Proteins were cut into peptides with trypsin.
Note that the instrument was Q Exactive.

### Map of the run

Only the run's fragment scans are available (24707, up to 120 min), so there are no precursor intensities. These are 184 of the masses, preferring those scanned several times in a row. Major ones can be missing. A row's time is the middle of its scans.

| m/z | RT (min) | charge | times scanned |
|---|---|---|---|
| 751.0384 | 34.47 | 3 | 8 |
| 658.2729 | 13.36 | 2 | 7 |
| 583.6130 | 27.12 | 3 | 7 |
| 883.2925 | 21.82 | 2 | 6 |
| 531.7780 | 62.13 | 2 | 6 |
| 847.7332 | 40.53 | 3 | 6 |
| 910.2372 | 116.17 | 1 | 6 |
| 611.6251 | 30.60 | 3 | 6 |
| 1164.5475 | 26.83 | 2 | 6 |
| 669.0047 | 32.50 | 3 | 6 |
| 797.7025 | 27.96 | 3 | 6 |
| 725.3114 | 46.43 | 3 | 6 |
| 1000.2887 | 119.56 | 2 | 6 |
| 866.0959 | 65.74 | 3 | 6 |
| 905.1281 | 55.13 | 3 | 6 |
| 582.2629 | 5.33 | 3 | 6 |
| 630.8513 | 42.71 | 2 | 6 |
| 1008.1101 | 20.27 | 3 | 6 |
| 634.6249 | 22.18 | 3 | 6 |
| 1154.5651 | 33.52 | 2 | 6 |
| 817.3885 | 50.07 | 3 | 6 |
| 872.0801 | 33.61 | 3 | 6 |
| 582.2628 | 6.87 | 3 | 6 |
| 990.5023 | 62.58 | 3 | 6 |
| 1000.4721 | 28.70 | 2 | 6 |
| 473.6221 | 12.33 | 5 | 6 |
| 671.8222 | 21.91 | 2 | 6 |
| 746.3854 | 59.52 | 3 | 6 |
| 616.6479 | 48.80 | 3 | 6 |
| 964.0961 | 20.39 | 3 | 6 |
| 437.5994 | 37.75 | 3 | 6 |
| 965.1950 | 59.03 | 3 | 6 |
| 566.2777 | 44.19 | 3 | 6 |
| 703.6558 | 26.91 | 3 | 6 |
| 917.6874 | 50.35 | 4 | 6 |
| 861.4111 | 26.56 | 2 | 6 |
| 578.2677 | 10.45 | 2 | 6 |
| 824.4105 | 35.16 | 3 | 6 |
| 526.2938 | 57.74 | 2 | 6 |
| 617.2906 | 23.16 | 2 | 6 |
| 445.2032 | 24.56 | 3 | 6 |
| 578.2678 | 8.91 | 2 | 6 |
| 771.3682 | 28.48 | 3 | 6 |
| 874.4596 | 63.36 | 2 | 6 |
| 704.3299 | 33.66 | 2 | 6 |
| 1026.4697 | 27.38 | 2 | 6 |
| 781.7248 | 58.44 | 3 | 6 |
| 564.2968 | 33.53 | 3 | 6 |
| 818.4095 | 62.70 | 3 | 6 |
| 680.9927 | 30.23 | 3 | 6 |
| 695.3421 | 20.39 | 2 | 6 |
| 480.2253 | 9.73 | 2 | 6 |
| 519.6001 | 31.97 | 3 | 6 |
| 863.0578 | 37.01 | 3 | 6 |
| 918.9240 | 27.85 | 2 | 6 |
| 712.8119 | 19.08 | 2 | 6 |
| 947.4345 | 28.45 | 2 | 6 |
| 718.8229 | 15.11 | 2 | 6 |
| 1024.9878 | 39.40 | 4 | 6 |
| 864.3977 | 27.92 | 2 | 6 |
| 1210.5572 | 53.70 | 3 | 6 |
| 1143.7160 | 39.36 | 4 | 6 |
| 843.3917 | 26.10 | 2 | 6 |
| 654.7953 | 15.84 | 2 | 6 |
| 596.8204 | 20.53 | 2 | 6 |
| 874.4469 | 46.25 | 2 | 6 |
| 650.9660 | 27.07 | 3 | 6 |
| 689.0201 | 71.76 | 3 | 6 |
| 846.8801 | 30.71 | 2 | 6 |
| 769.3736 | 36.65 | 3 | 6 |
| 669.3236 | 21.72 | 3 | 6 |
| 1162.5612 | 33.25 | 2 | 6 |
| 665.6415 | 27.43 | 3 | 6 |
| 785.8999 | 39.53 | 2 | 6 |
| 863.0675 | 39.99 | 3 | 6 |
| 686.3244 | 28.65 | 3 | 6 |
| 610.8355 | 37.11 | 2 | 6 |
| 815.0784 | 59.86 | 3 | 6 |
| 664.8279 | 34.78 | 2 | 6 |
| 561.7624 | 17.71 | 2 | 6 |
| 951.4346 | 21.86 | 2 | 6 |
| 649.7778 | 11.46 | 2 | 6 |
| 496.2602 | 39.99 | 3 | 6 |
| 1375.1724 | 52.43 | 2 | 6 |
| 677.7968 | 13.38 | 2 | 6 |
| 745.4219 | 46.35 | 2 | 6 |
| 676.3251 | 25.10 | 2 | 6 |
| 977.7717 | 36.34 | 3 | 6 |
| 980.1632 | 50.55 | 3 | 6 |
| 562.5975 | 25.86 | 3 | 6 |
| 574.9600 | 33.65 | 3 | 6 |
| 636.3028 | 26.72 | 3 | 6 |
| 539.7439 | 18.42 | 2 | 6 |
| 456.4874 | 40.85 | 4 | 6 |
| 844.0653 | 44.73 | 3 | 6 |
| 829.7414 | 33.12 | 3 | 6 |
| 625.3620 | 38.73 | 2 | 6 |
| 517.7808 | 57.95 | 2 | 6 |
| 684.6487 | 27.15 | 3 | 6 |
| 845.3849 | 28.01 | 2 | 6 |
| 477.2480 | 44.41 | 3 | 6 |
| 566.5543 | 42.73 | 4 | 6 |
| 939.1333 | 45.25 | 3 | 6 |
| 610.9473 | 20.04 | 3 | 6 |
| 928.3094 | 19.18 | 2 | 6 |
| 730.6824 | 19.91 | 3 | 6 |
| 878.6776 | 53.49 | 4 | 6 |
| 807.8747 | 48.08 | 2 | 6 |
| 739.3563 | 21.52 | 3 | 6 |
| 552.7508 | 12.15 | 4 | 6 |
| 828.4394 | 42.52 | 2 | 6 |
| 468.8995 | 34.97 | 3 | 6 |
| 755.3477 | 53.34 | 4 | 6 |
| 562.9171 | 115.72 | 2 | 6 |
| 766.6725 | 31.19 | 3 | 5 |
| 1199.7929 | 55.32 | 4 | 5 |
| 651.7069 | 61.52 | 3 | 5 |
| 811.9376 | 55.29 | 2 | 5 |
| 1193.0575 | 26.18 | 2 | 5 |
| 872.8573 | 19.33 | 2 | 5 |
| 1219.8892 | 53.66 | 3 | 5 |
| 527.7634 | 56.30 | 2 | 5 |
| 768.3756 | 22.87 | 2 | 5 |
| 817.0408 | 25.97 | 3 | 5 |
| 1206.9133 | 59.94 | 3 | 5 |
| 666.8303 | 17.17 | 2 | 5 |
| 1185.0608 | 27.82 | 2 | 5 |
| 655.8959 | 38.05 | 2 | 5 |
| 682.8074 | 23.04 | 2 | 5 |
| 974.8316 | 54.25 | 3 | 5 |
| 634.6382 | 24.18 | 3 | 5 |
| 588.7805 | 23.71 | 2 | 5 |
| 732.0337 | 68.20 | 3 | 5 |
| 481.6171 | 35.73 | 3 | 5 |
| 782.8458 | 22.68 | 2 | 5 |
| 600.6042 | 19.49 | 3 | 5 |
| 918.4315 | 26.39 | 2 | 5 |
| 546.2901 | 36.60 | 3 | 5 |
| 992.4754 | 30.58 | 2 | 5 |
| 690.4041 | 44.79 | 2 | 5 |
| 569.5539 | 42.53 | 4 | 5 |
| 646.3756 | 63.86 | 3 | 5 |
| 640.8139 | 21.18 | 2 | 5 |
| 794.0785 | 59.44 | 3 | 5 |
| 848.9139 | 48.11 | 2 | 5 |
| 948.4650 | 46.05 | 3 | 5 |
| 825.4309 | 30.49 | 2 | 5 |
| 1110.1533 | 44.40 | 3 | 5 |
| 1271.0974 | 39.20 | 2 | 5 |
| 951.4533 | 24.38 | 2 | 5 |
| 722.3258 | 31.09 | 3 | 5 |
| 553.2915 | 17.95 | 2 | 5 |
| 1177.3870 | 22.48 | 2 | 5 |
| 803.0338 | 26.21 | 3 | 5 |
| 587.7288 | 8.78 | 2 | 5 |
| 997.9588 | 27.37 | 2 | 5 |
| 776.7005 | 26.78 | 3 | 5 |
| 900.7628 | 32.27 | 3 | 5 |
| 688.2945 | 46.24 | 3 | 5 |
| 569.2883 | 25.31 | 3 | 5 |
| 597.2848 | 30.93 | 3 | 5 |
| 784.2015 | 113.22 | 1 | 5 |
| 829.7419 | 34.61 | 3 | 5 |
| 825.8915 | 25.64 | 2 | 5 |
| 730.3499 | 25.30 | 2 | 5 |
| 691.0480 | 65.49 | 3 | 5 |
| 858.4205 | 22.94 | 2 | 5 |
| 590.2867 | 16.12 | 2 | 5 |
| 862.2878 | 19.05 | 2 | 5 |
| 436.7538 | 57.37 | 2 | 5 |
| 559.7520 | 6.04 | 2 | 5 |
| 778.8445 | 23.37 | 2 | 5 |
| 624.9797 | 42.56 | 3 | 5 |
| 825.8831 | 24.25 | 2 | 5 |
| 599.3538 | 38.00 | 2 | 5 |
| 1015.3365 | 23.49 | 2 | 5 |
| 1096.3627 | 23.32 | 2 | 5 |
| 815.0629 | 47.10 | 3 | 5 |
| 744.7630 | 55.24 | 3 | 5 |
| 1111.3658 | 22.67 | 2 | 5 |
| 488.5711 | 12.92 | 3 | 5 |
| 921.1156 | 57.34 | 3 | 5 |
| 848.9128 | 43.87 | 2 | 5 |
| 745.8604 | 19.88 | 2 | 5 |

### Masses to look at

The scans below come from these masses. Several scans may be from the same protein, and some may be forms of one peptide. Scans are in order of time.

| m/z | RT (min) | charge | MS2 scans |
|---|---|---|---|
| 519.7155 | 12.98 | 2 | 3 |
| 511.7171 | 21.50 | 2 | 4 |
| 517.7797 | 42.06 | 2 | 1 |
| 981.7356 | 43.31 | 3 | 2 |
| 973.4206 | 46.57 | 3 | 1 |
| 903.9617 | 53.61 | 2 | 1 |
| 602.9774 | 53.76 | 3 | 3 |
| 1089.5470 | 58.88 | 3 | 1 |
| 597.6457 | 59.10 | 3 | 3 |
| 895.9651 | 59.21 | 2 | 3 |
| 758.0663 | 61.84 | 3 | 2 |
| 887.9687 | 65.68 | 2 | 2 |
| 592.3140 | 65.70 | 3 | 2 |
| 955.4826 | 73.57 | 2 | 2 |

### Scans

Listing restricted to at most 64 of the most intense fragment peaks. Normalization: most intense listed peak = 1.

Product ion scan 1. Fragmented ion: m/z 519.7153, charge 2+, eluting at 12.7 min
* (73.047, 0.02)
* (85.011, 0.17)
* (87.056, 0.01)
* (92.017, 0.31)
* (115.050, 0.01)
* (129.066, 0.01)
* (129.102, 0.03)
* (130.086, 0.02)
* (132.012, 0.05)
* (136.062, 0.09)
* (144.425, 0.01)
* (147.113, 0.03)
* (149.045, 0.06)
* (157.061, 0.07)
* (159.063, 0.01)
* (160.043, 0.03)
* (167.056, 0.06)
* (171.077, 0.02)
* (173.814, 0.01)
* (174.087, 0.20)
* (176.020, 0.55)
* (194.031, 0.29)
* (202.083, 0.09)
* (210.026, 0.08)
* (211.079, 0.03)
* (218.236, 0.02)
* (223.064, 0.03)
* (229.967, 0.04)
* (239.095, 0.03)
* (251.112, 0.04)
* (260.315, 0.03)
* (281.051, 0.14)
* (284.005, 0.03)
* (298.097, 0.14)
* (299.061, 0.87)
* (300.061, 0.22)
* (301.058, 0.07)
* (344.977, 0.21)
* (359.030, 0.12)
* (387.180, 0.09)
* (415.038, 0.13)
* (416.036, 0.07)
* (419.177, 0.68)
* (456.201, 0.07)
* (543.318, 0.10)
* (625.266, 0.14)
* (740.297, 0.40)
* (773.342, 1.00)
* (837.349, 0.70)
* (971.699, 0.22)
Top hit: NSPDMEAM(ox)K
Est. probability: 0.55
Could also be: NSPDM(ox)EAMK (0.40)
Ions assigned (first sequence): 87.056 [a1] | 129.102 [y1-18] | 130.086 [y1-17] | 147.113 [y1] | 174.087 [a2] | 202.083 [b2] | 387.180 [y7-64^2] | 419.177 [y7^2] | 625.266 [y5] | 740.297 [y6] | 837.349 [y7]

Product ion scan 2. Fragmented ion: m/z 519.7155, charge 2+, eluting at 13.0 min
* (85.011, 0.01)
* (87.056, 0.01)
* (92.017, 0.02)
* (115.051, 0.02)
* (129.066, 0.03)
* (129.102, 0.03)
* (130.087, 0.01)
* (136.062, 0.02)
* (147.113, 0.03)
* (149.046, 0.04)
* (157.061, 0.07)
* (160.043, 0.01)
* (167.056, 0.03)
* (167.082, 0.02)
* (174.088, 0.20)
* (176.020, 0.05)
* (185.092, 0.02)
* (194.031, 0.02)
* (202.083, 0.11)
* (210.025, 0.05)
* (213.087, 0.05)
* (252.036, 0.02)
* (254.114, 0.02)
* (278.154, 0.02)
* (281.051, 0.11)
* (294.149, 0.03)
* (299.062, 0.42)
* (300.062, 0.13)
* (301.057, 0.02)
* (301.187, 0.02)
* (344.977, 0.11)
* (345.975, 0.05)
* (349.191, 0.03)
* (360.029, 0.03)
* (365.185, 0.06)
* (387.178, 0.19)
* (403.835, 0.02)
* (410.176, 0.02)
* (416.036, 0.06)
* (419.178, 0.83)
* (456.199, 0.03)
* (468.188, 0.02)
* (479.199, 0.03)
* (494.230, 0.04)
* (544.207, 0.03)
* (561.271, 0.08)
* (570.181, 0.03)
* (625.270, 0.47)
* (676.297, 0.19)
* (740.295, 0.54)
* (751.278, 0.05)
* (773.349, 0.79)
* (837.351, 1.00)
Top hit: NSPDMEAM(ox)K
Est. probability: 0.98
Ions assigned: 87.056 [a1] | 129.102 [y1-18] | 130.087 [y1-17] | 147.113 [y1] | 167.082 [internal SP-18] | 174.088 [a2] | 185.092 [internal SP] | 202.083 [b2] | 213.087 [internal PD] | 294.149 [y2] | 301.187 [y3-64] | 365.185 [y3] | 387.178 [y7-64^2] | 410.176 [y7-18^2] | 419.178 [y7^2] | 494.230 [y4] | 544.207 [internal PDMEA] | 561.271 [y5-64] | 625.270 [y5] | 676.297 [y6-64] | 740.295 [y6] | 773.349 [y7-64] | 837.351 [y7]

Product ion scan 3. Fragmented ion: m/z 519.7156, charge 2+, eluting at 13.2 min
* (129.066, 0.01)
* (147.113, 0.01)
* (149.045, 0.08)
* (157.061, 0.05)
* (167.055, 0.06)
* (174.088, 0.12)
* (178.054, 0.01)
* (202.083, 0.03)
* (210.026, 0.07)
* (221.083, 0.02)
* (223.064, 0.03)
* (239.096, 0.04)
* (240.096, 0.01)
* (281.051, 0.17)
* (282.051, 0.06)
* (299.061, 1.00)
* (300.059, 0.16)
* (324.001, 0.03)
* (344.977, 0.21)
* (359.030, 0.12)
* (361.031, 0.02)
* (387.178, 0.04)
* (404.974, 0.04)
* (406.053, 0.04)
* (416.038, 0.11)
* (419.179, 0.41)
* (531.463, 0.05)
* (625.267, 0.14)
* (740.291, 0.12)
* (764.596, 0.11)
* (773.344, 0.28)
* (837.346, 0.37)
Same precursor as scan 2 and at about the same time. Recurring here: that scan's b2, y1, y5, y6, y7 and y7^2.
Top hit: NSPDMEAM(ox)K
Est. probability: 0.60
Could also be: NSPDM(ox)EAMK (0.35)
Ions assigned (first sequence): 147.113 [y1] | 174.088 [a2] | 202.083 [b2] | 387.178 [y7-64^2] | 419.179 [y7^2] | 625.267 [y5] | 740.291 [y6] | 773.344 [y7-64] | 837.346 [y7]

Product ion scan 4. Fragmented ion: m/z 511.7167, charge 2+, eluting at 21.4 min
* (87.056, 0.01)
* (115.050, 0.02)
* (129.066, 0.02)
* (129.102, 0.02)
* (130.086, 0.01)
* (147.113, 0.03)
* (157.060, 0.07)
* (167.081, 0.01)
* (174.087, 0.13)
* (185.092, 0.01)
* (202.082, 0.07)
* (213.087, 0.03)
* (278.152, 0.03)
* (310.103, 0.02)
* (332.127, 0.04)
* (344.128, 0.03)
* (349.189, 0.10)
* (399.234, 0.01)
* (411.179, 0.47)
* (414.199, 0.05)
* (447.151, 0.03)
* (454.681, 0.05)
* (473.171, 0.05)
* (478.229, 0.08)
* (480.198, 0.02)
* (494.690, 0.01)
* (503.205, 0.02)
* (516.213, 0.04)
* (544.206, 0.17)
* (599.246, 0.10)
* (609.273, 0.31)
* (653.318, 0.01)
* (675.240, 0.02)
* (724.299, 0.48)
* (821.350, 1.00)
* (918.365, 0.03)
Relative to scan 2, this peptide measures about 16.00 Da lighter. Recurring here: scan 2's b2 and y1. Shifted by that mass: that scan's y2 to 278.152, y3 to 349.189, y4 to 478.229, y5 to 609.273, y6 to 724.299.
Top hit: NSPDMEAMK
Est. probability: 0.99
Ions assigned: 87.056 [a1] | 129.102 [y1-18] | 130.086 [y1-17] | 147.113 [y1] | 167.081 [internal SP-18] | 174.087 [a2] | 185.092 [internal SP] | 202.082 [b2] | 213.087 [internal PD] | 278.152 [y2] | 332.127 [internal MEA] | 344.128 [internal PDM] | 349.189 [y3] | 411.179 [y7^2] | 447.151 [internal DMEA] | 473.171 [internal PDME] | 478.229 [y4] | 503.205 [parent-17^2] | 544.206 [internal PDMEA] | 609.273 [y5] | 724.299 [y6] | 821.350 [y7]

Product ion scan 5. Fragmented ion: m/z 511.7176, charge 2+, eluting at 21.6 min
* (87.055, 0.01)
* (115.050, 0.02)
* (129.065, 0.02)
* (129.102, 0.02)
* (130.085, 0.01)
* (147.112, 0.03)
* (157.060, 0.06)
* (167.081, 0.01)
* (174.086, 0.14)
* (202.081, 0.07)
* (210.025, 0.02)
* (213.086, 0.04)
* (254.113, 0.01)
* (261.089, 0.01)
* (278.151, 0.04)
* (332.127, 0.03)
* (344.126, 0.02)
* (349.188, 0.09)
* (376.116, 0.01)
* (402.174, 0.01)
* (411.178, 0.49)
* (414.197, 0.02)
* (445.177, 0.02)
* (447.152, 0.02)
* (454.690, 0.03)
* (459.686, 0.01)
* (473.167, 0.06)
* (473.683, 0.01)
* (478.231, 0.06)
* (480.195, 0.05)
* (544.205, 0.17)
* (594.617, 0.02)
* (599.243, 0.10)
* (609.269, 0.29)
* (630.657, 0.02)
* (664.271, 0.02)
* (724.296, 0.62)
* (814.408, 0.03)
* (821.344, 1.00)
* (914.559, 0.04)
The same precursor as scan 4 and at about the same time. The peaks in common include scan 4's y1, y2, y3, y4, y5, y6, y7 and y7^2.
Top hit: NSPDMEAMK
Est. probability: 0.99
Ions assigned: 87.055 [a1] | 129.102 [y1-18] | 130.085 [y1-17] | 147.112 [y1] | 174.086 [a2] | 202.081 [b2] | 213.086 [internal PD] | 261.089 [internal ME] | 278.151 [y2] | 332.127 [internal MEA] | 344.126 [internal PDM] | 349.188 [y3] | 376.116 [internal DME] | 402.174 [y7-18^2] | 411.178 [y7^2] | 447.152 [internal DMEA] | 454.690 [y8^2] | 473.167 [internal PDME] | 478.231 [y4] | 544.205 [internal PDMEA] | 609.269 [y5] | 724.296 [y6] | 821.344 [y7]

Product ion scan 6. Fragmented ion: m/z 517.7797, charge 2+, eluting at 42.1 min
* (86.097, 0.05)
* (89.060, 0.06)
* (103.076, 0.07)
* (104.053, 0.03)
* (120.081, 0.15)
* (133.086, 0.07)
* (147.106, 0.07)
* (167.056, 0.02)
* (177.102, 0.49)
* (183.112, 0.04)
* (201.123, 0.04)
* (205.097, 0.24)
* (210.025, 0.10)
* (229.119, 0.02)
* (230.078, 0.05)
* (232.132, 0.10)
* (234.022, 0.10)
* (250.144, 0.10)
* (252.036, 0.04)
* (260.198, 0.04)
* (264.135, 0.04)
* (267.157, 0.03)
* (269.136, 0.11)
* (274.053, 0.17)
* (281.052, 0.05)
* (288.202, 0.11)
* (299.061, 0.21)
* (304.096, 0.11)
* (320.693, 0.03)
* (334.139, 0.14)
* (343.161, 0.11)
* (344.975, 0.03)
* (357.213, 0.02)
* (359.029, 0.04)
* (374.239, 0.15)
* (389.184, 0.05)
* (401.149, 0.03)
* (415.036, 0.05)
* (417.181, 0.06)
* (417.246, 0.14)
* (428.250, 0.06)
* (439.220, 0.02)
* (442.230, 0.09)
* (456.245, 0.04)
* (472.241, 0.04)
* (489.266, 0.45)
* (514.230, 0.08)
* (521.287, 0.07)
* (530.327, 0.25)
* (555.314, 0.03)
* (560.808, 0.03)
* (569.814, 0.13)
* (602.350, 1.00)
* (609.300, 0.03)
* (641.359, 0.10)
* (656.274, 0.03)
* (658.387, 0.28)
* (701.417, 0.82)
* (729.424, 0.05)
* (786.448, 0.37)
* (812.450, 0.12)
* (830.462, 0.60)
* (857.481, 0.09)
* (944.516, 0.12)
Top hit: GFEVIDNIK
Est. probability: 0.95
Ions assigned: 86.097 [imm L/I] | 120.081 [imm F] | 177.102 [a2] | 201.123 [internal EV-28] | 205.097 [b2] | 229.119 [internal EV] | 230.078 [internal DN] | 260.198 [y2] | 334.139 [b3] | 343.161 [internal IDN] | 357.213 [y3-17] | 374.239 [y3] | 442.230 [internal VIDN] | 456.245 [internal IDNI] | 472.241 [y4-17] | 489.266 [y4] | 602.350 [y5] | 701.417 [y6] | 812.450 [y7-18] | 830.462 [y7]

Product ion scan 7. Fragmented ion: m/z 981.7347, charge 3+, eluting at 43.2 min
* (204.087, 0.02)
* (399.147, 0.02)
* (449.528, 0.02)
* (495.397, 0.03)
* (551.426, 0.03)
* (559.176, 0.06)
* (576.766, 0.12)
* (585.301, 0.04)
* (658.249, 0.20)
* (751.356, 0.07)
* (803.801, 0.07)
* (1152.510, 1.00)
Top hit: TC(cam)HC(cam)VPPGTSGNYEAC(cam)PC(cam)YFNLTTH
Est. probability: 0.60
Ions assigned: 399.147 [b3] | 559.176 [b4] | 576.766 [y9^2] | 585.301 [y5] | 658.249 [b5] | 1152.510 [y9]

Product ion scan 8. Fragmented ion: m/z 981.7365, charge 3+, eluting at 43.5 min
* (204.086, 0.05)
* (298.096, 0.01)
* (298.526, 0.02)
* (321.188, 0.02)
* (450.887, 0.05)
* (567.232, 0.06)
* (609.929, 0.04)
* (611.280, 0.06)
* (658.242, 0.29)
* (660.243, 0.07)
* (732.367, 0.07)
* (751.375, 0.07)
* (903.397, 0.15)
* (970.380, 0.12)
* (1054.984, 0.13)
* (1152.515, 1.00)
Top hit: TC(cam)HC(cam)VPPGTSGNYEAC(cam)PC(cam)YFNLTTH
Est. probability: 0.60
Ions assigned: 298.096 [internal C(cam)H] | 658.242 [b5] | 732.367 [y6] | 1152.515 [y9]

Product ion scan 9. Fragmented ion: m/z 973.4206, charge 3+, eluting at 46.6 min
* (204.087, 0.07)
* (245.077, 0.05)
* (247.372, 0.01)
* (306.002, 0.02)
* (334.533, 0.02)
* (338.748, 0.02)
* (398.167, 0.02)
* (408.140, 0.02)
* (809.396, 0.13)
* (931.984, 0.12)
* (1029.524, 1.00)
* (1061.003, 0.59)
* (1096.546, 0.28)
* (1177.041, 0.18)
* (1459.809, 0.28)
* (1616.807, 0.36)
Top hit: DEYC(cam)C(cam)AGAFNNPTTC(cam)KPSSYSTLFK
Est. probability: 0.60
Ions assigned: 245.077 [b2] | 408.140 [b3] | 1029.524 [y9] | 1616.807 [y14]

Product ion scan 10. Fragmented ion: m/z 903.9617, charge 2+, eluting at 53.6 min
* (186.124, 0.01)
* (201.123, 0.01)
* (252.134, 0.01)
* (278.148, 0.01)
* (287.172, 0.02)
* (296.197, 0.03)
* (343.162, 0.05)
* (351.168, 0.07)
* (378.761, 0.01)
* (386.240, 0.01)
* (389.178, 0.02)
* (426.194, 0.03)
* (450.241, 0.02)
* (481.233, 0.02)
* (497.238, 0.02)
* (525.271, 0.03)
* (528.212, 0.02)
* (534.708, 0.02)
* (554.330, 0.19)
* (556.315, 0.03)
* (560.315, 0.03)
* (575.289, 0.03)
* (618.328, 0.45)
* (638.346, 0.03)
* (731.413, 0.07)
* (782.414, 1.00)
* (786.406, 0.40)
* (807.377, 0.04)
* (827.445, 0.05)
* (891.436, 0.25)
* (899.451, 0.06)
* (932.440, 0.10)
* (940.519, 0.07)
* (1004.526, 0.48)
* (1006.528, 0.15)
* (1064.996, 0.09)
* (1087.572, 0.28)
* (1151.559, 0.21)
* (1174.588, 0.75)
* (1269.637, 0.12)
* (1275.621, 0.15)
Top hit: VTINDLM(ox)LC(cam)LPAVM(ox)GK
Est. probability: 0.99
Ions assigned: 186.124 [y2-18] | 201.123 [b2] | 287.172 [y3-64] | 296.197 [b3-18] | 343.162 [internal IND] | 351.168 [y3] | 386.240 [y4-64] | 450.241 [y4] | 525.271 [b5-18] | 554.330 [y6-64] | 618.328 [y6] | 638.346 [b6-18] | 731.413 [y7] | 827.445 [y8-64] | 891.436 [y8] | 899.451 [b8-17] | 1004.526 [y9] | 1151.559 [y10] | 1269.637 [b11-17]

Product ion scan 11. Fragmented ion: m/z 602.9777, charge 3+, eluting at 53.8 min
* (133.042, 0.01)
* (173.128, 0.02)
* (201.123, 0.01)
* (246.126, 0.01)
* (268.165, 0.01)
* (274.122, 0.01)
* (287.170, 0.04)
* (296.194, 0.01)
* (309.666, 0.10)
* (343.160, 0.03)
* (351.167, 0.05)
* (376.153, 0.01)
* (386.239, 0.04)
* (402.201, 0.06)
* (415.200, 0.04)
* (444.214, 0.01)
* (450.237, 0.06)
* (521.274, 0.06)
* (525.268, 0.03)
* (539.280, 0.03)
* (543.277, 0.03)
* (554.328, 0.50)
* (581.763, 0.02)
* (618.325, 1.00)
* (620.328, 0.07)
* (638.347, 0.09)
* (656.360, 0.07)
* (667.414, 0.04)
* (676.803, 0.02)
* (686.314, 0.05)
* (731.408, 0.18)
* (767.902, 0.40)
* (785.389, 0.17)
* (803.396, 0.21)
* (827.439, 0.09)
Same neutral mass as scan 10, in a different charge state and at about the same time. Recurring here: scan 10's b2, y3, y4, y6 and y7.
Top hit: VTINDLM(ox)LC(cam)LPAVM(ox)GK
Est. probability: 0.99
Ions assigned: 133.042 [imm C(cam)] | 173.128 [a2] | 201.123 [b2] | 246.126 [internal LC(cam)-28] | 268.165 [internal PAV] | 274.122 [internal LC(cam)] | 287.170 [y3-64] | 296.194 [b3-18] | 309.666 [y6^2] | 343.160 [internal IND] | 351.167 [y3] | 376.153 [internal DLM(ox)] | 386.239 [y4-64] | 415.200 [internal PAVM(ox)] | 450.237 [y4] | 521.274 [y5] | 525.268 [b5-18] | 543.277 [b5] | 554.328 [y6-64] | 618.325 [y6] | 638.347 [b6-18] | 656.360 [b6] | 667.414 [y7-64] | 731.408 [y7] | 785.389 [b7-18] | 803.396 [b7] | 827.439 [y8-64]

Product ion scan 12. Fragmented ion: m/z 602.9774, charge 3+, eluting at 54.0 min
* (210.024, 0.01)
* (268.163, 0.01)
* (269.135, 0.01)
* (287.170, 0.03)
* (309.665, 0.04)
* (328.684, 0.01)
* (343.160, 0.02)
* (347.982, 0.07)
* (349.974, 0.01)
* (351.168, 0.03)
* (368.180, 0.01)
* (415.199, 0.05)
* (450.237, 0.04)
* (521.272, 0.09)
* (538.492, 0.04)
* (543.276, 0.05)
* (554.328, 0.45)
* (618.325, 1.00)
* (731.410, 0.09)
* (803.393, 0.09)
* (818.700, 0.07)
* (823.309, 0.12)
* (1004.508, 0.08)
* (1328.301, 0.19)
The same precursor as scan 11 and at about the same time. Recurring here: scan 11's b5, b7, y3, y4, y5, y6, y6^2 and y7.
Top hit: VTINDLM(ox)LC(cam)LPAVM(ox)GK
Est. probability: 0.90
Ions assigned: 268.163 [internal PAV] | 287.170 [y3-64] | 309.665 [y6^2] | 343.160 [internal IND] | 351.168 [y3] | 415.199 [internal PAVM(ox)] | 450.237 [y4] | 521.272 [y5] | 543.276 [b5] | 554.328 [y6-64] | 618.325 [y6] | 731.410 [y7] | 803.393 [b7] | 1004.508 [y9]

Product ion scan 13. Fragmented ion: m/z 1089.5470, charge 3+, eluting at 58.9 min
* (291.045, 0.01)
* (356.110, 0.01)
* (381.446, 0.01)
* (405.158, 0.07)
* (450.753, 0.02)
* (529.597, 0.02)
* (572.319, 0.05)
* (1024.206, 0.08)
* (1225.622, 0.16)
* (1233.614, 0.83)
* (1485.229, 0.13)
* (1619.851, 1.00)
Top hit: C(cam)PFPIWPATAPNTGHPVLSNGGFYLPSGGVR
Est. probability: 0.60
Ions assigned: 405.158 [b3] | 572.319 [y6] | 1233.614 [y25^2] | 1619.851 [y16]

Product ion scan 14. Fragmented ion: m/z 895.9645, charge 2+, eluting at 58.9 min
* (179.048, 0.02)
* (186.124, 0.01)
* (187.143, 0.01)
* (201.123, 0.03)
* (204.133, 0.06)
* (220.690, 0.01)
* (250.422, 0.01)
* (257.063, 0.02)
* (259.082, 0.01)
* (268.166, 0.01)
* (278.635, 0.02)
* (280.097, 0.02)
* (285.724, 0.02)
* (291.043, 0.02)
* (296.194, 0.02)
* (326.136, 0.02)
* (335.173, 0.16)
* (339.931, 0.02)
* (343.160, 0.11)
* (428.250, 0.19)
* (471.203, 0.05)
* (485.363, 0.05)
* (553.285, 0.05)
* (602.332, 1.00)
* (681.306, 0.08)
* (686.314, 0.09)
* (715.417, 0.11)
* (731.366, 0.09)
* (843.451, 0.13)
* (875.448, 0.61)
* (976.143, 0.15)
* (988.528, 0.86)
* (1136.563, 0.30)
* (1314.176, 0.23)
Relative to scan 10, this peptide measures about 15.99 Da lighter. Recurring here: scan 10's b2. Moved by the same mass: scan 10's y3 to 335.173, y6 to 602.332, y7 to 715.417, y8 to 875.448, y9 to 988.528.
Top hit: VTINDLM(ox)LC(cam)LPAVMGK
Est. probability: 0.99
Ions assigned: 186.124 [y2-18] | 201.123 [b2] | 204.133 [y2] | 268.166 [internal PAV] | 296.194 [b3-18] | 335.173 [y3] | 343.160 [internal IND] | 428.250 [b4] | 602.332 [y6] | 715.417 [y7] | 875.448 [y8] | 988.528 [y9]

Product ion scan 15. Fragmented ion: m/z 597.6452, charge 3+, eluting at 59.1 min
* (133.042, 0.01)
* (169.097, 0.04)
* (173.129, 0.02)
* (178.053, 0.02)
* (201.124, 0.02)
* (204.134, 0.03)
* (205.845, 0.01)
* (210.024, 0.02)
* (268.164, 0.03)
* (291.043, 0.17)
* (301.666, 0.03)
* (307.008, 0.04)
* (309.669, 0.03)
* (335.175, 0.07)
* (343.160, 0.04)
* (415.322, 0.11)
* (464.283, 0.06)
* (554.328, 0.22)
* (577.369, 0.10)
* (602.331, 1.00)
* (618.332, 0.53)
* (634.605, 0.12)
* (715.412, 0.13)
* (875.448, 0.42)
The same neutral mass as scan 14, in a different charge state and at about the same time. The peaks in common include scan 14's b2, y2, y3, y6, y7 and y8.
Top hit: VTINDLM(ox)LC(cam)LPAVMGK
Est. probability: 0.90
Ions assigned: 133.042 [imm C(cam)] | 169.097 [internal PA] | 173.129 [a2] | 201.124 [b2] | 204.134 [y2] | 268.164 [internal PAV] | 301.666 [y6^2] | 335.175 [y3] | 343.160 [internal IND] | 602.331 [y6] | 715.412 [y7] | 875.448 [y8]

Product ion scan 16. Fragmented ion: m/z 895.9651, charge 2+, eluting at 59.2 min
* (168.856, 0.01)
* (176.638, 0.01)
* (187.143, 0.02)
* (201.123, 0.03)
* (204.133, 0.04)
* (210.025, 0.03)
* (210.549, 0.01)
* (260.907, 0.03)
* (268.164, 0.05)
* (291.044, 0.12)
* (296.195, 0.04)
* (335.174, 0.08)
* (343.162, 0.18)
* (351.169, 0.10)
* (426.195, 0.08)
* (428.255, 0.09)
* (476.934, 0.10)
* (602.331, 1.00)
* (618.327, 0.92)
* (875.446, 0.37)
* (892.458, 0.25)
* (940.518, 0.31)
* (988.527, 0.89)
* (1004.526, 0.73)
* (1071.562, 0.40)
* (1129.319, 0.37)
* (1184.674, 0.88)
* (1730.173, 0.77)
Same precursor as scan 14 and at about the same time. Shared peaks include that scan's b2, y2, y3, y6, y8 and y9.
Top hit: VTINDLM(ox)LC(cam)LPAVMGK
Est. probability: 0.90
Ions assigned: 201.123 [b2] | 204.133 [y2] | 268.164 [internal PAV] | 296.195 [b3-18] | 335.174 [y3] | 343.162 [internal IND] | 602.331 [y6] | 875.446 [y8] | 988.527 [y9] | 1071.562 [y10-64]

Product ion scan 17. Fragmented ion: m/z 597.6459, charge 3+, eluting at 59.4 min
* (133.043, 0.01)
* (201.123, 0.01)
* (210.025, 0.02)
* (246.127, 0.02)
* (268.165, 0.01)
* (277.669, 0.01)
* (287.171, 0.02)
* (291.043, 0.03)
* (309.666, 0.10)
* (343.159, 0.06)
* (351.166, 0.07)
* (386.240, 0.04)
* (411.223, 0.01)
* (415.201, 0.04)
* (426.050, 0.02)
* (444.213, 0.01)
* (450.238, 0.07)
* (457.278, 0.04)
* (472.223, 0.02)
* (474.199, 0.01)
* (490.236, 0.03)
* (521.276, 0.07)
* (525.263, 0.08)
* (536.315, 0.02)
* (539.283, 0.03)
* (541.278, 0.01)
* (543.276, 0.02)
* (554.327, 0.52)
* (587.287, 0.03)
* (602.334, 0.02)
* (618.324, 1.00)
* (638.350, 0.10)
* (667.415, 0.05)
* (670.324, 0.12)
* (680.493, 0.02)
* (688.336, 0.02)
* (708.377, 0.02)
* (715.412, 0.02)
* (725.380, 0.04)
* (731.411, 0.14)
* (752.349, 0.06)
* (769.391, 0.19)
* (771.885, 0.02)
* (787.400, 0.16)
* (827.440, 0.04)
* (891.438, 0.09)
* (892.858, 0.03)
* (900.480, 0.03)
Compared with scan 10, this peptide measures about 15.99 Da lighter. The peaks in common include scan 10's b2, y3, y4, y6, y7 and y8.
Top hit: VTINDLMLC(cam)LPAVM(ox)GK
Est. probability: 0.99
Ions assigned: 133.043 [imm C(cam)] | 201.123 [b2] | 268.165 [internal PAV] | 277.669 [y6-64^2] | 287.171 [y3-64] | 309.666 [y6^2] | 343.159 [internal IND] | 351.166 [y3] | 386.240 [y4-64] | 411.223 [b4-17] | 415.201 [internal PAVM(ox)] | 450.238 [y4] | 457.278 [y5-64] | 472.223 [internal PAVM(ox)G] | 474.199 [internal NDLM] | 521.276 [y5] | 525.263 [b5-18] | 543.276 [b5] | 554.327 [y6-64] | 618.324 [y6] | 638.350 [b6-18] | 667.415 [y7-64] | 731.411 [y7] | 769.391 [b7-18] | 787.400 [b7] | 827.440 [y8-64] | 891.438 [y8] | 900.480 [b8]

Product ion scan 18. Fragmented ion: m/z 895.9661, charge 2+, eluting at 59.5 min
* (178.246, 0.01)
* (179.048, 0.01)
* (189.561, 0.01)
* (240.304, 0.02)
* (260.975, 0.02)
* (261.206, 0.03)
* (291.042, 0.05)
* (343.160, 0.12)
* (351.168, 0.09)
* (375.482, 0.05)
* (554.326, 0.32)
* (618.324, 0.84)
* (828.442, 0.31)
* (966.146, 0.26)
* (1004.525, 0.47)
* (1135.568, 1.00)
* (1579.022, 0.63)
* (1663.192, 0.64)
Compared with scan 10, the neutral mass is about 15.99 Da lighter. The peaks in common include scan 10's y3, y6 and y9. Moved by the same mass: that scan's y10 to 1135.568.
Top hit: VTINDLMLC(cam)LPAVM(ox)GK
Est. probability: 0.90
Ions assigned: 343.160 [internal IND] | 351.168 [y3] | 554.326 [y6-64] | 618.324 [y6] | 1004.525 [y9] | 1135.568 [y10]

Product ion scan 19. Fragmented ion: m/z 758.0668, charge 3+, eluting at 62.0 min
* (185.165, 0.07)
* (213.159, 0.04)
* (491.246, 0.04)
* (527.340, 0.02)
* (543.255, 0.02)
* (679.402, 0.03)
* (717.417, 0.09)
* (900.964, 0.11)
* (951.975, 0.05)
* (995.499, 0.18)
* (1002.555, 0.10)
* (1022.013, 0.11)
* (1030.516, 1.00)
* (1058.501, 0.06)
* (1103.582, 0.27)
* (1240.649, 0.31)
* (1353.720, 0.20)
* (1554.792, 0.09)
Top hit: LVASTSC(cam)SLLHTAVDLINETK
Est. probability: 0.90
Ions assigned: 185.165 [a2] | 213.159 [b2] | 491.246 [y4] | 717.417 [y6] | 900.964 [y16^2] | 1002.555 [y9] | 1022.013 [y19-17^2] | 1030.516 [y19^2] | 1103.582 [y10] | 1240.649 [y11] | 1353.720 [y12]

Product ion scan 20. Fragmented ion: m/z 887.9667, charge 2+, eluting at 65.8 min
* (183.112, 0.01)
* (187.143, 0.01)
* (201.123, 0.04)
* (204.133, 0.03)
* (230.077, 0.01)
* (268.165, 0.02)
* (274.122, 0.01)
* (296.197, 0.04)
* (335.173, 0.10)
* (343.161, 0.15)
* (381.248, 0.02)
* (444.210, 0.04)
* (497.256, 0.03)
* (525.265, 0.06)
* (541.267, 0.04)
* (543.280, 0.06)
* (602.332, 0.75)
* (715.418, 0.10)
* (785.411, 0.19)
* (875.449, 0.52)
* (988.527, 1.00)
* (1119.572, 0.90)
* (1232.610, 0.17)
Compared with scan 15, this peptide measures about 15.99 Da lighter. Recurring here: scan 15's b2, y2, y3, y6, y7 and y8.
Top hit: VTINDLMLC(cam)LPAVMGK
Est. probability: 0.99
Ions assigned: 183.112 [b2-18] | 201.123 [b2] | 204.133 [y2] | 230.077 [internal ND] | 268.165 [internal PAV] | 274.122 [internal LC(cam)] | 296.197 [b3-18] | 335.173 [y3] | 343.161 [internal IND] | 381.248 [internal LPAV] | 444.210 [internal TIND] | 525.265 [b5-18] | 543.280 [b5] | 602.332 [y6] | 715.418 [y7] | 875.449 [y8] | 988.527 [y9] | 1119.572 [y10]

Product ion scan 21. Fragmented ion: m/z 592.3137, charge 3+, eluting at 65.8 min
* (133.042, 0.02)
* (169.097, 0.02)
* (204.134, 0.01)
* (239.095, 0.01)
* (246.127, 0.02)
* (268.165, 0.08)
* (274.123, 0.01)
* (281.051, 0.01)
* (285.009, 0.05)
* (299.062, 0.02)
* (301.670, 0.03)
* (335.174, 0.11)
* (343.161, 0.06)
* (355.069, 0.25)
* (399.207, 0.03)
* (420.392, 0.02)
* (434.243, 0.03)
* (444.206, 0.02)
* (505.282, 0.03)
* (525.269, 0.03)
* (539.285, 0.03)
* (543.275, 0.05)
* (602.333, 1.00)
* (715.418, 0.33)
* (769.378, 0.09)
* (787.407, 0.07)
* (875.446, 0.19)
Same neutral mass as scan 20, in a different charge state and at about the same time. The peaks in common include that scan's b5, y2, y3, y6, y7 and y8.
Top hit: VTINDLMLC(cam)LPAVMGK
Est. probability: 0.99
Ions assigned: 133.042 [imm C(cam)] | 169.097 [internal PA] | 204.134 [y2] | 246.127 [internal LC(cam)-28] | 268.165 [internal PAV] | 274.123 [internal LC(cam)] | 301.670 [y6^2] | 335.174 [y3] | 343.161 [internal IND] | 399.207 [internal PAVM] | 434.243 [y4] | 444.206 [internal TIND] | 505.282 [y5] | 525.269 [b5-18] | 543.275 [b5] | 602.333 [y6] | 715.418 [y7] | 787.407 [b7] | 875.446 [y8]

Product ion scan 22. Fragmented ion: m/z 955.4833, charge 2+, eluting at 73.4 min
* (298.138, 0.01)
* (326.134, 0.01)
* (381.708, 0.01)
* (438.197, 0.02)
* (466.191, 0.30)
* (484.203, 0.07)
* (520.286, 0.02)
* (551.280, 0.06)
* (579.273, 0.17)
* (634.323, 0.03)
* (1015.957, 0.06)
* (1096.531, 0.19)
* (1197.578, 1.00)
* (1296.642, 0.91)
Top hit: QDVGTIVTSDLFNEMLK
Est. probability: 0.90
Ions assigned: 326.134 [b3-17] | 484.203 [b5-17] | 520.286 [y4] | 634.323 [y5] | 1096.531 [y9] | 1197.578 [y10] | 1296.642 [y11]

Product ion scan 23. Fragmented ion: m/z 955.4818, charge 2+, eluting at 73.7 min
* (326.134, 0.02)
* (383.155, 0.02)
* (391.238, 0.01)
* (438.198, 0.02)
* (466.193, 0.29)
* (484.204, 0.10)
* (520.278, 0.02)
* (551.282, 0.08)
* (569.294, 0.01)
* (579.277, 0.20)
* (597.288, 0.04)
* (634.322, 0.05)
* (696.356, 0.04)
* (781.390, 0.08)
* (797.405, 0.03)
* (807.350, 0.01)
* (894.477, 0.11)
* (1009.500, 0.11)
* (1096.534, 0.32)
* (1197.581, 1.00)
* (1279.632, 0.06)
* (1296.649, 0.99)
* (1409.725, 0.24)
Same precursor as scan 22 and at about the same time. Recurring here: scan 22's y4, y5, y9, y10 and y11.
Top hit: QDVGTIVTSDLFNEMLK
Est. probability: 0.99
Ions assigned: 326.134 [b3-17] | 383.155 [b4-17] | 391.238 [y3] | 484.204 [b5-17] | 520.278 [y4] | 597.288 [b6-17] | 634.322 [y5] | 696.356 [b7-17] | 781.390 [y6] | 797.405 [b8-17] | 894.477 [y7] | 1009.500 [y8] | 1096.534 [y9] | 1197.581 [y10] | 1279.632 [y11-17] | 1296.649 [y11] | 1409.725 [y12]

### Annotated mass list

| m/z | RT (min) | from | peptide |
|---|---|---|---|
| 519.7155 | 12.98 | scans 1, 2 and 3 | NSPDMEAM(ox)K |
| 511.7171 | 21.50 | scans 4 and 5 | NSPDMEAMK |
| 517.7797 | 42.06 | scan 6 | GFEVIDNIK |
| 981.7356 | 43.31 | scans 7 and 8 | TC(cam)HC(cam)VPPGTSGNYEAC(cam)PC(cam)YFNLTTH (uncertain) |
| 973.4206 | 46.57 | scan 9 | DEYC(cam)C(cam)AGAFNNPTTC(cam)KPSSYSTLFK (uncertain) |
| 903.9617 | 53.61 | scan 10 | VTINDLM(ox)LC(cam)LPAVM(ox)GK |
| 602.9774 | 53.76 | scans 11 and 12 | VTINDLM(ox)LC(cam)LPAVM(ox)GK |
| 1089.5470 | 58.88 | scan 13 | C(cam)PFPIWPATAPNTGHPVLSNGGFYLPSGGVR (uncertain) |
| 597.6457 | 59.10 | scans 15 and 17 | VTINDLMLC(cam)LPAVM(ox)GK |
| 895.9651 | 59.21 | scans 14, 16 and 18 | VTINDLM(ox)LC(cam)LPAVMGK |
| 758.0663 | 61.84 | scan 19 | LVASTSC(cam)SLLHTAVDLINETK |
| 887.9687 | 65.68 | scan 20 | VTINDLMLC(cam)LPAVMGK |
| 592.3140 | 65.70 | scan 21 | VTINDLMLC(cam)LPAVMGK |
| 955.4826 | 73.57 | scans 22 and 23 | QDVGTIVTSDLFNEMLK |